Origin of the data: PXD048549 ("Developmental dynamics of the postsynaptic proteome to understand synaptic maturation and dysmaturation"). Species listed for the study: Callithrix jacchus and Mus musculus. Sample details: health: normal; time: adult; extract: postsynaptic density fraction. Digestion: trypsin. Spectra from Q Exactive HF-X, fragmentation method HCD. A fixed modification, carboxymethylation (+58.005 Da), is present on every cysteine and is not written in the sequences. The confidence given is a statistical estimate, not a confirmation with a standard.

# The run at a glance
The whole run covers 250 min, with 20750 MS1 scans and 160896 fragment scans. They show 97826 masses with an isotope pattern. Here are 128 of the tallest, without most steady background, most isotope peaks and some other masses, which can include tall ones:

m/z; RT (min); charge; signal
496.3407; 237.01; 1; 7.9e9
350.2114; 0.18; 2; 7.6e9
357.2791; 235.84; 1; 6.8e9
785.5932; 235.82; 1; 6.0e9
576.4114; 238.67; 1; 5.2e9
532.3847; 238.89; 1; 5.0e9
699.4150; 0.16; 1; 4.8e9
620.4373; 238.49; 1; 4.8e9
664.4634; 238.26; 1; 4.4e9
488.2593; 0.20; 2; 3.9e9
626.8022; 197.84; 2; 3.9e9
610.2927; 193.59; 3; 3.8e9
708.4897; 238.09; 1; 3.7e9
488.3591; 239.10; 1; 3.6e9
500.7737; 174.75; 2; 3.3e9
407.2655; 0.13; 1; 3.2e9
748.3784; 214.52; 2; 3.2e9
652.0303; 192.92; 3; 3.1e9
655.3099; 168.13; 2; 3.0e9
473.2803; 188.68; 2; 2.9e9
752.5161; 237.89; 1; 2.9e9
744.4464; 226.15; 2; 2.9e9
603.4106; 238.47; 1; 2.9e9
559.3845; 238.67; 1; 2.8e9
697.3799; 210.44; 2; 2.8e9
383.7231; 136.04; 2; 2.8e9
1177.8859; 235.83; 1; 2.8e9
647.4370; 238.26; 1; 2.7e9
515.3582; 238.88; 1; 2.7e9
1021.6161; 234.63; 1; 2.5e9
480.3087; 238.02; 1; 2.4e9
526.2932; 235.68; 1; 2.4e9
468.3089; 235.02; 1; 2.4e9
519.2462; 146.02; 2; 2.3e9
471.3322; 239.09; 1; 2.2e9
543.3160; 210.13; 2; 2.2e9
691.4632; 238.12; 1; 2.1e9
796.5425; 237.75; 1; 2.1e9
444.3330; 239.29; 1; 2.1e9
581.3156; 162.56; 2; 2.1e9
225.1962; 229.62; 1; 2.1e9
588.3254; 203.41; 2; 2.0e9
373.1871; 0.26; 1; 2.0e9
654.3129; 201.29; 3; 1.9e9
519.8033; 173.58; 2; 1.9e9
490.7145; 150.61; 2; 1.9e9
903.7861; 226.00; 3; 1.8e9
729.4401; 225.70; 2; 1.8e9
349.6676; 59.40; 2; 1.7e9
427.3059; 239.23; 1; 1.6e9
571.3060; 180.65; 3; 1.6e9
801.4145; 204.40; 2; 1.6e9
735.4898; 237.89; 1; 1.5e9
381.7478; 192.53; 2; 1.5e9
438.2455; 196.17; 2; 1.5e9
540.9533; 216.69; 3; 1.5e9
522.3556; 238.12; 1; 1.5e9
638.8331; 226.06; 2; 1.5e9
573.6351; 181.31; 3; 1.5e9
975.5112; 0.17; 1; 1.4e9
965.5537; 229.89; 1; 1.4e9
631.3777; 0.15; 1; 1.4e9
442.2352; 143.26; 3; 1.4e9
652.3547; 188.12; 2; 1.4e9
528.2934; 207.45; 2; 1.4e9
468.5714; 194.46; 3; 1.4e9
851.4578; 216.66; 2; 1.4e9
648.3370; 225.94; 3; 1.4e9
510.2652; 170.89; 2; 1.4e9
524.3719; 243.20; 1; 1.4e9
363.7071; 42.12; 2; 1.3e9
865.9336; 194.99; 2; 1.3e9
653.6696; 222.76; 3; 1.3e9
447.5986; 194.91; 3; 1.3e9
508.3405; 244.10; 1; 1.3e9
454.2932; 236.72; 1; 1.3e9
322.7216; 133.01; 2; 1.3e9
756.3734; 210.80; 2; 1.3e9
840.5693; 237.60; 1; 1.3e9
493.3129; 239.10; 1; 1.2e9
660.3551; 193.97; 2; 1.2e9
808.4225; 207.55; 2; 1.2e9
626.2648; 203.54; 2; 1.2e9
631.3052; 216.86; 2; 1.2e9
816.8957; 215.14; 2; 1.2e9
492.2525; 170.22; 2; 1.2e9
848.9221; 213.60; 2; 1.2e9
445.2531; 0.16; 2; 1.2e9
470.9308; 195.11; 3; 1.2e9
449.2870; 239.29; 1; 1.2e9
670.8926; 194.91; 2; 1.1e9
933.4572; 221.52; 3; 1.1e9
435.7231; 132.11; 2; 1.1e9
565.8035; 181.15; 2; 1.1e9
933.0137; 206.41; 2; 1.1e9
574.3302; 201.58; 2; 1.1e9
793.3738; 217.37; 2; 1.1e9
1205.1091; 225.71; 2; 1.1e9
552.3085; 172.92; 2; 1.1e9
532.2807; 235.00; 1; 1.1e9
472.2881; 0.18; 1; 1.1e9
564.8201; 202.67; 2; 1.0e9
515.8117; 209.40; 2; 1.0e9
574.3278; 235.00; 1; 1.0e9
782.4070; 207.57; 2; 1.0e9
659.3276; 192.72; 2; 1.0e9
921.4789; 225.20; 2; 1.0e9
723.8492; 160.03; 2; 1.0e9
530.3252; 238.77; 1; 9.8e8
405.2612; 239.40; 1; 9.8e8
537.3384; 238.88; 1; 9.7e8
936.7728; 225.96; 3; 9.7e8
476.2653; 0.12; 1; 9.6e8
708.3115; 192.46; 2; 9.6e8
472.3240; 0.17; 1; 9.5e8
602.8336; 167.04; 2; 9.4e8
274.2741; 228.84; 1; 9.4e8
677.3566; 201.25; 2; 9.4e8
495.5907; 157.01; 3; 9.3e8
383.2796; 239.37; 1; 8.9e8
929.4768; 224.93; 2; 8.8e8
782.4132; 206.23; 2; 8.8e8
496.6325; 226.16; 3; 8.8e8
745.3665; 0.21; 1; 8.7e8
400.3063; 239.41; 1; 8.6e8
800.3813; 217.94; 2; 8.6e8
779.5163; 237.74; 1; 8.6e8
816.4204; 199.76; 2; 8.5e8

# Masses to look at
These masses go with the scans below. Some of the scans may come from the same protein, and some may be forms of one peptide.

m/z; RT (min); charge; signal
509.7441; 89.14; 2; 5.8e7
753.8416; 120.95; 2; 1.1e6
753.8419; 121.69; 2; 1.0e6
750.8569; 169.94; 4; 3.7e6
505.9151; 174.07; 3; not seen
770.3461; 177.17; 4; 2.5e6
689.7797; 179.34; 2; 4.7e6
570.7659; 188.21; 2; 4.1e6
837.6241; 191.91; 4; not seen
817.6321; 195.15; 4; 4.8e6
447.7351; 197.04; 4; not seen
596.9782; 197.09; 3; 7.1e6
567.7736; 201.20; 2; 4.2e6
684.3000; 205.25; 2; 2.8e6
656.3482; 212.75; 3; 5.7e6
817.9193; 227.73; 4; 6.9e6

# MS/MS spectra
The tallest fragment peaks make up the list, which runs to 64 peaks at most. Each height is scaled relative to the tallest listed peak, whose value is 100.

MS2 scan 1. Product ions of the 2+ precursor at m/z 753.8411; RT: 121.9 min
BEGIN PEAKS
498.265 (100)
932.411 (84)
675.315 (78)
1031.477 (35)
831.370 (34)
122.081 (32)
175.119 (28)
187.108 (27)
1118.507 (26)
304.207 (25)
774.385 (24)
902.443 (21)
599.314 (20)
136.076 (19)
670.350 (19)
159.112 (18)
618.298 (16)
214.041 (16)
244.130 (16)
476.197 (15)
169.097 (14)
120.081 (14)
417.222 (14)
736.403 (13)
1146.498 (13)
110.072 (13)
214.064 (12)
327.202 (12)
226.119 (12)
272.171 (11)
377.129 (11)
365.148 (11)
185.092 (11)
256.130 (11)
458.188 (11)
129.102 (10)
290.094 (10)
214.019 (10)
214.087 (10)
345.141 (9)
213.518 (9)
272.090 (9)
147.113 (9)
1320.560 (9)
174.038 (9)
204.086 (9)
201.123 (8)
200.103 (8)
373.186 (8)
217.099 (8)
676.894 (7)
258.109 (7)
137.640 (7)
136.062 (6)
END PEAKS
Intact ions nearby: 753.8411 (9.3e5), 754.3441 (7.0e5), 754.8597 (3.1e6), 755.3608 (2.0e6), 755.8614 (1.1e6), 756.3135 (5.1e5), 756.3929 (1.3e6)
Peak labels: 498.265 y4, 932.411 y8, 1031.477 y9, 831.370 y7, 175.119 y1, 187.108 b2, 599.314 y5, 670.350 y6, 159.112 a2, 476.197 b5, 169.097 b2-H2O, 1146.498 y10, 377.129 SSSD internal, 256.130 b3-H2O, 458.188 b5-H2O, 1320.560 y12, 201.123 VT internal
Assignment: VSSSDVTCATPPER (99%)

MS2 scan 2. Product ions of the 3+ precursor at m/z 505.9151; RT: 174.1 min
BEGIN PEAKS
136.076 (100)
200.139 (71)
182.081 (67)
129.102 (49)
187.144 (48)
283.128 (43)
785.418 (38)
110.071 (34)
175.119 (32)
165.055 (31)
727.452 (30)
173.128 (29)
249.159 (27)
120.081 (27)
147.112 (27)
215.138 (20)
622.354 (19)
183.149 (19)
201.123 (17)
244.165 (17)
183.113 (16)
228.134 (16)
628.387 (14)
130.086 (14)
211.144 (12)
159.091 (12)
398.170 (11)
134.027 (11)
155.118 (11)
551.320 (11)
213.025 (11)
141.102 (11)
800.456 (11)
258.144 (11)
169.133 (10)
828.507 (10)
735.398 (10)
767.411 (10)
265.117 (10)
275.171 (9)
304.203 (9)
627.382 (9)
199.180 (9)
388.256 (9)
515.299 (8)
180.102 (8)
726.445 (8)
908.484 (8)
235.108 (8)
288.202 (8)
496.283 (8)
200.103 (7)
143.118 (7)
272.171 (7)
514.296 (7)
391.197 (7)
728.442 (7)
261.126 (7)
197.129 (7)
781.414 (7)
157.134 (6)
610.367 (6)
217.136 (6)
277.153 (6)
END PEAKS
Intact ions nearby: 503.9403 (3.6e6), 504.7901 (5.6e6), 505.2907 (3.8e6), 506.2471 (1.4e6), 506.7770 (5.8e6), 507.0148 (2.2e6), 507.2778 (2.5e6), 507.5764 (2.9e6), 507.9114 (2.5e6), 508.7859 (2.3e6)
Peak labels: 129.102 y1-H2O, 110.071 imm. H, 147.112 y1, 244.165 y2, 130.086 y1-NH3, 200.103 b2, 781.414 y7
Assignment: AQIM[+15.9949]LCGEITHPK with an M+1 precursor (25%) / EECRDRAVARPR (5%)

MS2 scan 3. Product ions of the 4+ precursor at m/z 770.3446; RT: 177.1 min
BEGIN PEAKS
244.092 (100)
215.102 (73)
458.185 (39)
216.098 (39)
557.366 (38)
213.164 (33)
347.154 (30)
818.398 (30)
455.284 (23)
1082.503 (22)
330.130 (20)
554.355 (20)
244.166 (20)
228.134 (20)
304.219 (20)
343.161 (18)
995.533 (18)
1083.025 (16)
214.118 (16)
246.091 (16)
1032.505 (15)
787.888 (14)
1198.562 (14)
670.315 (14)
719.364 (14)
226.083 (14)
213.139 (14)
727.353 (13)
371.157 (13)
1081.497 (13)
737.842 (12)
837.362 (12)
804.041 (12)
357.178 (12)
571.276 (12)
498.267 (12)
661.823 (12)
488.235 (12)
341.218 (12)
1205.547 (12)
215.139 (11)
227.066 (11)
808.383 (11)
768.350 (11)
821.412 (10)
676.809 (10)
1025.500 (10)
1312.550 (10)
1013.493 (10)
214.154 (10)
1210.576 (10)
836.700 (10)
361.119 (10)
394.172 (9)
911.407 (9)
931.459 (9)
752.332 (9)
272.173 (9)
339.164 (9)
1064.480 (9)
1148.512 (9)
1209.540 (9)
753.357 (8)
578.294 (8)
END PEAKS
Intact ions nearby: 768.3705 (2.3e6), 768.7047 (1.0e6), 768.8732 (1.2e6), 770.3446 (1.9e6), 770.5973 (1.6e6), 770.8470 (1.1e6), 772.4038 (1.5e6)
Peak labels: 215.102 b2, 458.185 b4, 818.398 y7, 330.130 b3, 343.161 VDQ internal, 1083.025 y20-H3PO4^2+, 787.888 y14-H3PO4^2+, 719.364 y13-H3PO4^2+, 357.178 DQI internal, 571.276 b5, 768.350 y13^2+, 1025.500 y19-H3PO4^2+, 836.700 y22^3+, 361.119 NMD internal, 931.459 y17-H3PO4^2+
Assignment: DVDQINMDSTSSLHGSS[+79.9663]LHRPSTEQTR (45%) / DVDQINMDSTSSLHGS[+79.9663]SLHRPSTEQTR (40%)

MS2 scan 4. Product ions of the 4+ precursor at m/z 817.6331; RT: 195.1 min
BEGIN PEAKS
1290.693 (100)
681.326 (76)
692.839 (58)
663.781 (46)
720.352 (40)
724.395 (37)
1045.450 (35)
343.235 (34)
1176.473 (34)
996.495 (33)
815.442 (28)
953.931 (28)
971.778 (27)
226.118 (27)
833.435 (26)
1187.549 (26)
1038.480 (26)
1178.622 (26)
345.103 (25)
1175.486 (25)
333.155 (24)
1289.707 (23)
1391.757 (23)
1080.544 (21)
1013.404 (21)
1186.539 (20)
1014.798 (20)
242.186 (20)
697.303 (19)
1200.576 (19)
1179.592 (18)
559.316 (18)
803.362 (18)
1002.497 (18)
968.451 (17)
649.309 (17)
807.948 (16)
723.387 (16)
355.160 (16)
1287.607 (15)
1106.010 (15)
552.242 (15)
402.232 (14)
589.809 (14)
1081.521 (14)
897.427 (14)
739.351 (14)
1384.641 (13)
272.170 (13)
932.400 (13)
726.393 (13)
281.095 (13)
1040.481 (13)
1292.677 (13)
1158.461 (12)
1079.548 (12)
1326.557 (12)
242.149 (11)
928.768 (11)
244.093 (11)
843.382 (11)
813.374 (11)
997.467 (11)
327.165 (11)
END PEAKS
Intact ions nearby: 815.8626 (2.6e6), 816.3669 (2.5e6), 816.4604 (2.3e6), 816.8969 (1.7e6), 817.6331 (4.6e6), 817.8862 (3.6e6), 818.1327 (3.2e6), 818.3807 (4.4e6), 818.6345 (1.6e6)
Peak labels: 681.326 y12^2+, 1045.450 y18^2+, 953.931 b17^2+, 971.778 y25^3+, 226.118 b3, 1038.480 y27^3+, 1178.622 b11, 1014.798 y26^3+, 697.303 y18^3+, 559.316 y5, 803.362 y14^2+, 355.160 b4, 589.809 b11^2+, 897.427 b8, 272.170 y2, 932.400 y16^2+, 928.768 y24^3+, 244.093 DAG internal, 813.374 prec-NH3^4+, 327.165 a4
Assignment: GPAEEEKRPLAPEEEEDAGCRDLESLSPR (90%)

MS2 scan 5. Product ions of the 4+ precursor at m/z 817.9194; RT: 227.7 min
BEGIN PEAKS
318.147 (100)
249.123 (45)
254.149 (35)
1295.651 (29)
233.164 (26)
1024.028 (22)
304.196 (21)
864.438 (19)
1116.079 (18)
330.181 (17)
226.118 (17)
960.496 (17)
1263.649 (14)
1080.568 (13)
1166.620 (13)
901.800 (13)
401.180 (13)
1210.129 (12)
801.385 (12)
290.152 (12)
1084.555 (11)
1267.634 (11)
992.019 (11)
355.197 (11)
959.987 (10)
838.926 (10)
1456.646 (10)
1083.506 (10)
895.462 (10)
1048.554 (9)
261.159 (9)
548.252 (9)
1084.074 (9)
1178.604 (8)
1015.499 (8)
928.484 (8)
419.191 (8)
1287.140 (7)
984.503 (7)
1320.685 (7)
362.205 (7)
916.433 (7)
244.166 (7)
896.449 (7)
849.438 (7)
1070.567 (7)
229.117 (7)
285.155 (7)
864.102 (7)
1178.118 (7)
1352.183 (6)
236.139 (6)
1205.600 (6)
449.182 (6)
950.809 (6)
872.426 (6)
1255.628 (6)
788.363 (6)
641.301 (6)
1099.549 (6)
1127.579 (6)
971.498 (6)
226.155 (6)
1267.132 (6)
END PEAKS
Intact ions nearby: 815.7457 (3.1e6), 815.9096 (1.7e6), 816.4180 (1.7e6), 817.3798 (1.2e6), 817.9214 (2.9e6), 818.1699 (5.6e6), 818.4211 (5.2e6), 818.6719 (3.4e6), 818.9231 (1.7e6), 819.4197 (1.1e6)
Peak labels: 318.147 b3, 249.123 TF internal, 254.149 b3-CH4SO, 1295.651 y22^2+, 233.164 FI-CO internal, 1024.028 y16^2+, 864.438 y22^3+ isotope, 1116.079 y18^2+, 960.496 y15^2+ isotope, 1263.649 y22-CH4SO^2+, 1080.568 y17^2+, 1166.620 y19^2+, 901.800 y23^3+, 401.180 b4-H2O, 1210.129 y20^2+, 290.152 a3, 1267.634 y21^2+ isotope, 992.019 y16-CH4SO^2+, 355.197 b4-CH4SO, 959.987 y15^2+, 838.926 y13^2+, 895.462 y14^2+, 261.159 FI internal, 548.252 b5-H2O, 1084.074 y18-CH4SO^2+, 1015.499 y16-NH3^2+, 419.191 b4, 1287.140 y22-NH3^2+, 984.503 y25^3+, 362.205 TFI internal, 916.433 y7, 285.155 IGN internal, 864.102 y22^3+, 1178.118 y20-CH4SO^2+, 1352.183 y23^2+, 1205.600 b12-NH3, 950.809 y24^3+, 788.363 y6, 641.301 y5, 1267.132 y21^2+
Assignment: M[+15.9949]AVTFIGNSTAIQELFKRISEQFTAM[+15.9949]FR (99%)

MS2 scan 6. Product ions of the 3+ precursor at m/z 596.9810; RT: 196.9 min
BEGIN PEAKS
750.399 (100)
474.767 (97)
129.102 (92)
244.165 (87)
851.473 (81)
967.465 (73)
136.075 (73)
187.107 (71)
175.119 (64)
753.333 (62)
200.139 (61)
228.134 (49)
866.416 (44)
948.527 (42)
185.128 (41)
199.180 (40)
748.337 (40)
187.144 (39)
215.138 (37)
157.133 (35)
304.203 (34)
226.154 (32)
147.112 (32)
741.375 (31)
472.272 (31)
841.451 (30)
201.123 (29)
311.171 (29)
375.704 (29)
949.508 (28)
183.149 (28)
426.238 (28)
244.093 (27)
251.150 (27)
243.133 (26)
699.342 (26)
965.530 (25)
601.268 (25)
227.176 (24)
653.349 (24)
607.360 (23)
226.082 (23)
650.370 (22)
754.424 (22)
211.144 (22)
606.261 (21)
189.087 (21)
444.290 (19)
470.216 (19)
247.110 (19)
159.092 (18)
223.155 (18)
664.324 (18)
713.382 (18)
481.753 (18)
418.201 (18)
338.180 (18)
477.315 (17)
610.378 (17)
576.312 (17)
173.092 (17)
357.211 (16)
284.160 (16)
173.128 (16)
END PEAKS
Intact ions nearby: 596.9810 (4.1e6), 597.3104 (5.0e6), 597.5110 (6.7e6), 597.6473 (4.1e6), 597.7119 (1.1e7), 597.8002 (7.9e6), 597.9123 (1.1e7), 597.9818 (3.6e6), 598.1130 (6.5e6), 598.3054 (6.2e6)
Peak labels: 129.102 y1-H2O, 244.165 y2, 748.337 b8, 226.154 y2-H2O, 147.112 y1, 699.342 b14^2+, 601.268 b7, 576.312 y5
Assignment: DRGGASGFLTLHNAFPK with an M+1 precursor (90%)

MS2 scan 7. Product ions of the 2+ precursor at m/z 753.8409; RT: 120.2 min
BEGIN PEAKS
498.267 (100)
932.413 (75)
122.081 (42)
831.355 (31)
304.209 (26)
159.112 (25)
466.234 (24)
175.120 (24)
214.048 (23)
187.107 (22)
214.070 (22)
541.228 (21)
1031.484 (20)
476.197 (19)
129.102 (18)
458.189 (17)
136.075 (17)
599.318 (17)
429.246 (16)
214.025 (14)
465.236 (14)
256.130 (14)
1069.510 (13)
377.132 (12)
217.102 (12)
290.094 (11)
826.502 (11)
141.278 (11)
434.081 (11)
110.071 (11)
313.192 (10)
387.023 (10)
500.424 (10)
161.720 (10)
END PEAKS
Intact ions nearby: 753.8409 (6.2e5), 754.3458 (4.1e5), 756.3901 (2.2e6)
The same precursor as scan 1, but 2 min earlier. The peaks in common include scan 1's b2, b5, y1, y4, y5, y7, y8 and y9.
Peak labels: 498.267 y4, 932.413 y8, 831.355 y7, 159.112 a2, 175.120 y1, 187.107 b2, 1031.484 y9, 476.197 b5, 458.189 b5-H2O, 599.318 y5, 256.130 b3-H2O, 377.132 SSSD internal
Assignment: VSSSDVTCATPPER (99%)

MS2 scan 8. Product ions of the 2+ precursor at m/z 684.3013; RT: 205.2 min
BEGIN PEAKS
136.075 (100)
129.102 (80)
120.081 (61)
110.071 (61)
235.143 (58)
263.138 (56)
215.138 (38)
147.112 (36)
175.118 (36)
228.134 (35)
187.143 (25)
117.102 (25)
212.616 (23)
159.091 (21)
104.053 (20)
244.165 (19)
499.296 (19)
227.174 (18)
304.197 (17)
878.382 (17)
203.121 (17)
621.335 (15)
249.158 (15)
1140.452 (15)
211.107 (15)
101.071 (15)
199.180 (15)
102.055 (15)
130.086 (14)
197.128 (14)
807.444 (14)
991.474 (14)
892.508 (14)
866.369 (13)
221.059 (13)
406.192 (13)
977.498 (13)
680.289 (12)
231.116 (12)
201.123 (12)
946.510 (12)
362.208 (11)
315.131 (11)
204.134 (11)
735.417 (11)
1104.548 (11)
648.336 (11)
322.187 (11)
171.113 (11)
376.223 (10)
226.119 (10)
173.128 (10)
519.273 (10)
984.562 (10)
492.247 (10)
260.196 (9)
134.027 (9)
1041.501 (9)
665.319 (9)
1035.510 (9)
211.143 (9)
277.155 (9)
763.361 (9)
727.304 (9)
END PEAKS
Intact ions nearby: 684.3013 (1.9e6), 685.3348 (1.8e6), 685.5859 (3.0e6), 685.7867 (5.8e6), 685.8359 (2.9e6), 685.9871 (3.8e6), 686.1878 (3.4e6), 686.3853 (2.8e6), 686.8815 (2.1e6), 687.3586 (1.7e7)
Peak labels: 129.102 y1-H2O, 147.112 y1, 228.134 b2, 159.091 imm. W, 211.107 b2-NH3, 101.071 imm. Q, 130.086 y1-NH3, 866.369 y7, 406.192 y4, 680.289 y6, 204.134 y2, 519.273 y5
Assignment: VQCLWCLSDGK (99%)

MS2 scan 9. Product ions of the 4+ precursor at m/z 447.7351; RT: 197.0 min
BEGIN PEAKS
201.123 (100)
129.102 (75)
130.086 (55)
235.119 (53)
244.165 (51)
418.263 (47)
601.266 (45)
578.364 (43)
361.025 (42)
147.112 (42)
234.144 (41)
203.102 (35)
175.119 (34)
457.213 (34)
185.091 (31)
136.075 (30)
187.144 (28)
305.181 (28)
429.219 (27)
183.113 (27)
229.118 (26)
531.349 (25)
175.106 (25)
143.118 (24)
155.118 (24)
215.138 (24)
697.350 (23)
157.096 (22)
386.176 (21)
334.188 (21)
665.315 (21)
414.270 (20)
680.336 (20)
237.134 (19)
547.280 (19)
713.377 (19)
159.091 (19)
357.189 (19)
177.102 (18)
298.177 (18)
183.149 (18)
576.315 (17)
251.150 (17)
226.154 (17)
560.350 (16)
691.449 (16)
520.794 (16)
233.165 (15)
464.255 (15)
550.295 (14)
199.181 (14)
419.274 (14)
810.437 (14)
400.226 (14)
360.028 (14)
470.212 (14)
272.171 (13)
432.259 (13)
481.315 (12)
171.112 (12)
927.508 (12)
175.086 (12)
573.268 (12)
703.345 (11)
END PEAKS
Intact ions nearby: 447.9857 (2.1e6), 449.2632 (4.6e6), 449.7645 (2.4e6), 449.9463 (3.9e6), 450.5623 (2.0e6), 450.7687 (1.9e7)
Peak labels: 129.102 y1-H2O, 130.086 y1-NH3, 244.165 y2, 601.266 b7, 147.112 y1, 457.213 b5, 429.219 a5, 386.176 b4, 713.377 y6, 357.189 y6^2+, 576.315 y5, 226.154 y2-H2O, 520.794 y9^2+, 464.255 y8^2+, 470.212 HNAF internal, 927.508 y8, 573.268 a7
Assignment: DRGGASGFLTLHNAFPK (99%)
Probably co-isolated: DLKPENLLLASK, 3+, precursor 447.60. Ions: 229.118 b2, 234.144 y2, 305.181 y3, 418.263 y4, 531.349 y5, 697.350 b6, 810.437 b7

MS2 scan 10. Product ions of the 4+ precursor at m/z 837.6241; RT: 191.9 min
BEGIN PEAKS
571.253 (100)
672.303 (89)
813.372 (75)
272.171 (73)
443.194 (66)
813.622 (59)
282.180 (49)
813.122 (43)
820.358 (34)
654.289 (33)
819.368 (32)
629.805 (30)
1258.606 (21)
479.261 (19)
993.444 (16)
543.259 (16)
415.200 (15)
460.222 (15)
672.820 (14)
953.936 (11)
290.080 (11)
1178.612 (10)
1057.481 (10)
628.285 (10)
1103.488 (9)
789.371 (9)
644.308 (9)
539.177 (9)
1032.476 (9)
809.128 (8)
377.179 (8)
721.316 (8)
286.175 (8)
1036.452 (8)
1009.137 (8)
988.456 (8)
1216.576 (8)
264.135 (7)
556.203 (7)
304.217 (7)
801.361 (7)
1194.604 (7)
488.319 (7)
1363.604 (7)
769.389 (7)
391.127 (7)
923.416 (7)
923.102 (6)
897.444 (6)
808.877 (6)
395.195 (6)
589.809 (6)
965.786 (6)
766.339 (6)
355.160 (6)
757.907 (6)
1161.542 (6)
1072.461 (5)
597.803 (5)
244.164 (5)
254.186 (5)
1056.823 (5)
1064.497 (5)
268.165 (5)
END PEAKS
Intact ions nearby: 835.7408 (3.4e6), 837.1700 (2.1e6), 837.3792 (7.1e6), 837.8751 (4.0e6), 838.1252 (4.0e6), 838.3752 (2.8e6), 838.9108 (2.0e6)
Against scan 4, this peptide measures about 79.96 Da heavier. Recurring here: that scan's b4, b8, b11, b11^2+, b17^2+ and y2. Moved by the same mass, divided by the ion's charge: scan 4's y12^2+ to 721.316.
Peak labels: 813.372 prec-H3PO4^4+ isotope, 272.171 y2, 813.622 prec-H3PO4^4+ 2nd isotope, 813.122 prec-H3PO4^4+, 953.936 b17^2+, 1178.612 b11, 721.316 y12^2+, 1036.452 y18-H3PO4^2+, 897.444 b8, 589.809 b11^2+, 355.160 b4
Assignment: GPAEEEKRPLAPEEEEDAGCRDLESLS[+79.9663]PR (50%) / GPAEEEKRPLAPEEEEDAGCRDLES[+79.9663]LSPR (10%)

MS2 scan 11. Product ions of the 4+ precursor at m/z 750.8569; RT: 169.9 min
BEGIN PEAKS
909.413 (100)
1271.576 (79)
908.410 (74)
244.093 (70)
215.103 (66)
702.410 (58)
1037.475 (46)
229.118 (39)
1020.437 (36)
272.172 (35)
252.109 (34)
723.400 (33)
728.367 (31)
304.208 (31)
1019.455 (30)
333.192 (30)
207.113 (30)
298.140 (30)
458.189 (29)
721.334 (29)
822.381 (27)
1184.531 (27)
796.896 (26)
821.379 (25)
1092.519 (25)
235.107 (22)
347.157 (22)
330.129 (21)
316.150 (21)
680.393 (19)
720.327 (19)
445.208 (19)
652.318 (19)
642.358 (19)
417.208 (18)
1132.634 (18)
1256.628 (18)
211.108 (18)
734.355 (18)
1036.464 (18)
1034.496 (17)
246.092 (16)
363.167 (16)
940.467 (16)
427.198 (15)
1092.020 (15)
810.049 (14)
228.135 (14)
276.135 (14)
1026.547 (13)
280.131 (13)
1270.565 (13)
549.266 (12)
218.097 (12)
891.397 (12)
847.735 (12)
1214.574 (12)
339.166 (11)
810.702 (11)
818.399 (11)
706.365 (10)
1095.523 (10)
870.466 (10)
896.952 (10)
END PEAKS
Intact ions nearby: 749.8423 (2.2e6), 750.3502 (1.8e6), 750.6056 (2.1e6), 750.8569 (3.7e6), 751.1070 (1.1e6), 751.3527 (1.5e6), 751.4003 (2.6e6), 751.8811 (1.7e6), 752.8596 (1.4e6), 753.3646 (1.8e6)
Peak labels: 908.410 b25^3+, 215.103 b2, 728.367 y13^2+, 458.189 b4, 721.334 y6, 796.896 y14^2+, 1092.519 y20^2+ isotope, 330.129 b3, 1034.496 y19^2+, 940.467 y17^2+, 1092.020 y20^2+, 810.049 y22^3+, 847.735 y23^3+, 1214.574 y22^2+, 818.399 y7, 896.952 y16^2+
Assignment: DVDQINMDSTSSLHGSSLHRPSTEQTR with an M+2 precursor (98%)

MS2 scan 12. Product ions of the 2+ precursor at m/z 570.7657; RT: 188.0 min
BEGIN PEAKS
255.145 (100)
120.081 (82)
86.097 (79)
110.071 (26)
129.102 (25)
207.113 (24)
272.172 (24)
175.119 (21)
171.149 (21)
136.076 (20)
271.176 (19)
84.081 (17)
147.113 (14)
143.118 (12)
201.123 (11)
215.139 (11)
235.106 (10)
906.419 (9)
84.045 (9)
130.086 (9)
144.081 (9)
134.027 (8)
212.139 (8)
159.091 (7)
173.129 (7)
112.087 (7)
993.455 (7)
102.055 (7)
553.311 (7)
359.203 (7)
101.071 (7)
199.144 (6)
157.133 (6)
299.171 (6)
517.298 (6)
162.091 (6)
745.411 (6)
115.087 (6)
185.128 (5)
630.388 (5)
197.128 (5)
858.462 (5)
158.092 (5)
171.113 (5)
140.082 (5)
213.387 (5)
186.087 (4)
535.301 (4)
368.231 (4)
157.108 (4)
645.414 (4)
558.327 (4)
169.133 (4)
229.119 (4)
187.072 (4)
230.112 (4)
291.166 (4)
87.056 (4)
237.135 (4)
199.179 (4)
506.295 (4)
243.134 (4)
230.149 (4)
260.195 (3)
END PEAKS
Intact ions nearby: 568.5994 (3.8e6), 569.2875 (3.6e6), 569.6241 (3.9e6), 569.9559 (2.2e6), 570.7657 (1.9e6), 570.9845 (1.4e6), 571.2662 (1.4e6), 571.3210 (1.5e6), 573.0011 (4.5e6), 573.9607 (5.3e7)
Peak labels: 120.081 imm. F, 86.097 imm. L/I, 129.102 y1-H2O, 207.113 a2, 84.081 imm. K-NH3, 147.113 y1, 235.106 b2, 906.419 y7, 84.045 imm. E-H2O, 130.086 y1-NH3, 993.455 y8, 102.055 imm. E, 101.071 imm. Q, 517.298 y4, 745.411 y6, 630.388 y5, 260.195 y2
Assignment: FSCDIEQLK (99%)

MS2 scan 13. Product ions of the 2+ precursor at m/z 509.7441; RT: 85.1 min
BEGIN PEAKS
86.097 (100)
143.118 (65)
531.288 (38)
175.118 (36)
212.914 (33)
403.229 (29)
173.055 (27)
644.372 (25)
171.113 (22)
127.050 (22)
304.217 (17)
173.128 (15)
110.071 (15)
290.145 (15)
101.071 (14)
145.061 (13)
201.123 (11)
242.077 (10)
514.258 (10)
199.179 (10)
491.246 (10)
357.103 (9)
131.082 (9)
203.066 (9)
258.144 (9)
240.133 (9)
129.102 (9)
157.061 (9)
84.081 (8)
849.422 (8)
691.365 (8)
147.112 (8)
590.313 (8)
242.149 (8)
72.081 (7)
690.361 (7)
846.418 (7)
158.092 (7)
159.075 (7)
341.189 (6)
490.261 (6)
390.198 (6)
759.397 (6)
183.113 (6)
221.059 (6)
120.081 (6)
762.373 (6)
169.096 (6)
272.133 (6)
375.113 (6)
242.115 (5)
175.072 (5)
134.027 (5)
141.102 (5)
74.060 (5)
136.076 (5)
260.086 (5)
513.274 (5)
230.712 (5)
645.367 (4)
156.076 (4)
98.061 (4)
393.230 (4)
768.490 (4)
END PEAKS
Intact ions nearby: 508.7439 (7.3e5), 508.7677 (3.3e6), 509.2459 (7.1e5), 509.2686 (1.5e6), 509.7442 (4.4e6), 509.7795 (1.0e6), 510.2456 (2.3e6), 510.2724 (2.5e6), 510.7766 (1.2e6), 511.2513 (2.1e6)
Peak labels: 86.097 imm. L/I, 531.288 y4, 175.118 y1, 403.229 y3, 173.055 b2, 644.372 y5, 290.145 y2, 101.071 imm. Q, 145.061 a2, 242.077 b3-H2O, 514.258 y4-NH3, 357.103 b4-H2O, 203.066 DS internal, 242.149 LQ internal, 846.418 y7, 158.092 y1-NH3, 759.397 y6, 272.133 y2-H2O, 375.113 b4, 175.072 DS-CO internal, 260.086 b3, 513.274 y4-H2O
Assignment: GDSDLQLDR (99%)

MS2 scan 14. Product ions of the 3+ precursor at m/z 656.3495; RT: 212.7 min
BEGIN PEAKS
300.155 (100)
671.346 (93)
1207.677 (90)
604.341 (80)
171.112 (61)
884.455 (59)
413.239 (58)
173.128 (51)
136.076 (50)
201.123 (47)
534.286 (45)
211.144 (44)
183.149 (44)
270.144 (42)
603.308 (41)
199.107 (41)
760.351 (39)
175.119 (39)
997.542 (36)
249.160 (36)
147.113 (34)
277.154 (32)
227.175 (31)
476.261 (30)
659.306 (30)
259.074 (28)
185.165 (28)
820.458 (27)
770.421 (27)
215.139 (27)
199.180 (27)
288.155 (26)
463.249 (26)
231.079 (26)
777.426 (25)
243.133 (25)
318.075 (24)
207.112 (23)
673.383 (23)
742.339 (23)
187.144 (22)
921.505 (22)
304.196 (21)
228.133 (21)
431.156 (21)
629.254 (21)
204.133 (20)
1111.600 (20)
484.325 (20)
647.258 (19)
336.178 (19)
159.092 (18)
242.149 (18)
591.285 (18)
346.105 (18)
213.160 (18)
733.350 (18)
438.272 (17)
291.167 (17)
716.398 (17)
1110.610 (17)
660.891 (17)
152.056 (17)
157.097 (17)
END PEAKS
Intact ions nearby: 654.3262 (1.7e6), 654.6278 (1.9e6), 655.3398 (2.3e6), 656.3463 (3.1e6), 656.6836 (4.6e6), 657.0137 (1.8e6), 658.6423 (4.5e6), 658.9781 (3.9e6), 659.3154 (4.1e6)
Peak labels: 671.346 y7, 1207.677 y12, 604.341 y12^2+, 171.112 a2, 884.455 y9, 534.286 y6, 270.144 SSL-H2O internal, 199.107 b2, 760.351 b7, 997.542 y10, 147.113 y1, 659.306 PCSSLL internal, 770.421 y8, 288.155 SSL internal, 463.249 y5, 742.339 b7-H2O, 629.254 b6-H2O, 204.133 y2, 336.178 y7^2+, 346.105 PCS internal, 438.272 PLLN internal, 291.167 y3, 1110.610 y11, 660.891 y13^2+
Assignment: TPCSSLLPLLNVHAATSGK (99%)

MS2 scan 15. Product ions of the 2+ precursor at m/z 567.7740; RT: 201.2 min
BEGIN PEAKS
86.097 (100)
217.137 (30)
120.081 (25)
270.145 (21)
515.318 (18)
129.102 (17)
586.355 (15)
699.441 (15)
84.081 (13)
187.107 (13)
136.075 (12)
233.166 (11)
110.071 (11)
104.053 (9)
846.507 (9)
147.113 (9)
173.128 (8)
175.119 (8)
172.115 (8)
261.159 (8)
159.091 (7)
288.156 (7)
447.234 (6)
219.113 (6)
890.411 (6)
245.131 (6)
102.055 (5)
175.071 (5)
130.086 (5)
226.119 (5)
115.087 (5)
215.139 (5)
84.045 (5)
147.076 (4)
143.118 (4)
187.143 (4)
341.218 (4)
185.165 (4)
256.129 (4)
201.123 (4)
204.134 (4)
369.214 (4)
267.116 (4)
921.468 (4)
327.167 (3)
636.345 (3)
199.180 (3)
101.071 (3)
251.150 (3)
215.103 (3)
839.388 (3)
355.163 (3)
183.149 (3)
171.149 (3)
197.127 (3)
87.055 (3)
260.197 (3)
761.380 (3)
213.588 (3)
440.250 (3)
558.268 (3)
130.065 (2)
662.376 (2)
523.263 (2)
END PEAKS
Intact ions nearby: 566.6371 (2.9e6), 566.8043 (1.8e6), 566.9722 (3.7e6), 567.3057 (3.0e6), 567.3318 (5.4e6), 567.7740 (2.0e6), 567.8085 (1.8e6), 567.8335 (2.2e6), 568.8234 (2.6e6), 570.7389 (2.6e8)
Peak labels: 86.097 imm. L/I, 217.137 a2, 129.102 y1-H2O, 84.081 imm. K-NH3, 187.107 y2-NH3, 104.053 imm. M, 147.113 y1, 159.091 imm. W, 447.234 y4, 890.411 y7, 245.131 b2, 102.055 imm. E, 130.086 y1-NH3, 84.045 imm. E-H2O, 204.134 y2, 101.071 imm. Q, 558.268 y5-NH3
Assignment: MIEWQGWGK (90%)

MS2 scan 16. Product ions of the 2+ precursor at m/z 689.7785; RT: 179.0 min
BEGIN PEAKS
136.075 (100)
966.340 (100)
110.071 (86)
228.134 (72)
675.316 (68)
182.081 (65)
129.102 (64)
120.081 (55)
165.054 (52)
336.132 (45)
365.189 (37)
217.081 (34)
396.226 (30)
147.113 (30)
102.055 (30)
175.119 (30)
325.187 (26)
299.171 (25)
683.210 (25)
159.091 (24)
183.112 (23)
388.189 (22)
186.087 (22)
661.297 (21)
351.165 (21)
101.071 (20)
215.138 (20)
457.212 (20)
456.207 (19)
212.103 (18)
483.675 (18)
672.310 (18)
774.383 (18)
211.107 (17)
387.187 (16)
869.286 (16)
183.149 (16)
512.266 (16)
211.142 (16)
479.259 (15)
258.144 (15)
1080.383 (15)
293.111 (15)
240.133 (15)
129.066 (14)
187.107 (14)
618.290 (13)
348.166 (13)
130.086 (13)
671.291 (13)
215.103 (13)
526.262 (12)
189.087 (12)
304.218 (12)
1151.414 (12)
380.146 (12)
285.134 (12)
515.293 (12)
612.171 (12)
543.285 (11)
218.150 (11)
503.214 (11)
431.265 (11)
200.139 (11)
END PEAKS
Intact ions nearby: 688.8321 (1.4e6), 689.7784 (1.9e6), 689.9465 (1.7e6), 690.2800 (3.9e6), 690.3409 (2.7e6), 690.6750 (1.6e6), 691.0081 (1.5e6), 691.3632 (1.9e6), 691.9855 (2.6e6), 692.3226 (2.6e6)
Peak labels: 966.340 y7, 228.134 b2, 336.132 y2, 175.119 y1, 299.171 b3, 683.210 y5, 159.091 imm. W, 483.675 y7^2+, 211.107 b2-NH3, 869.286 y6, 1080.383 y8, 1151.414 y9, 612.171 y4, 200.139 a2
Assignment: LNANPWACDCR (99%)

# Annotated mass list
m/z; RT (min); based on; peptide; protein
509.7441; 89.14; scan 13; GDSDLQLDR; Tubb5
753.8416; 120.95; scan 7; VSSSDVTCATPPER; Rtn4rl2
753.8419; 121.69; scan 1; VSSSDVTCATPPER; Rtn4rl2
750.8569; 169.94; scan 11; DVDQINMDSTSSLHGSSLHRPSTEQTR with an M+2 precursor; FAM131B
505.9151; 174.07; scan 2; AQIM[+15.9949]LCGEITHPK with an M+1 precursor (only a guess); SPATS2L, if the peptide is right
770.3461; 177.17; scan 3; DVDQINMDSTSSLHGSS[+79.9663]LHRPSTEQTR (site uncertain); FAM131B
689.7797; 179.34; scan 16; LNANPWACDCR; Rtn4rl2
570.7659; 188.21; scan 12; FSCDIEQLK; SPATS2L
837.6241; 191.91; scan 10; GPAEEEKRPLAPEEEEDAGCRDLESLS[+79.9663]PR (uncertain); FAM131B, if the peptide is right
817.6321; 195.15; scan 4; GPAEEEKRPLAPEEEEDAGCRDLESLSPR; FAM131B
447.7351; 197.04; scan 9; DRGGASGFLTLHNAFPK; CACNG8
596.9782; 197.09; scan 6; DRGGASGFLTLHNAFPK with an M+1 precursor; CACNG8
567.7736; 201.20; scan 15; MIEWQGWGK; FAM131B
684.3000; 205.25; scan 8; VQCLWCLSDGK; Wdr26
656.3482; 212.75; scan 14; TPCSSLLPLLNVHAATSGK; SPATS2L
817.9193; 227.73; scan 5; M[+15.9949]AVTFIGNSTAIQELFKRISEQFTAM[+15.9949]FR; Tubb5

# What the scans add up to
- Scans 1, 7 and 16: 2 peptides of Reticulon-4 receptor-like 2 (Rtn4rl2, Q7M6Z0, Mus musculus). These scans cover residues 258-268 and 281-294 of its 420 residues.
- Scans 3, 4, 11 and 15: 3 peptides of Family with sequence similarity 131 member B (FAM131B, A0A8I3WFG9). These scans cover residues 19-45, 109-117 and 295-323 of its 356 residues. Scan 10 may belong here too.
- Scans 5 and 13: 2 peptides of Tubulin beta-5 chain (Tubb5, P99024, Mus musculus). These scans cover residues 38-46 and 363-390 of its 444 residues.
- Scans 12 and 14: 2 peptides of Spermatogenesis associated serine rich 2 like (SPATS2L, F6PGU9). These scans cover residues 408-416 and 436-454 of its 629 residues. Scan 2 may belong here too.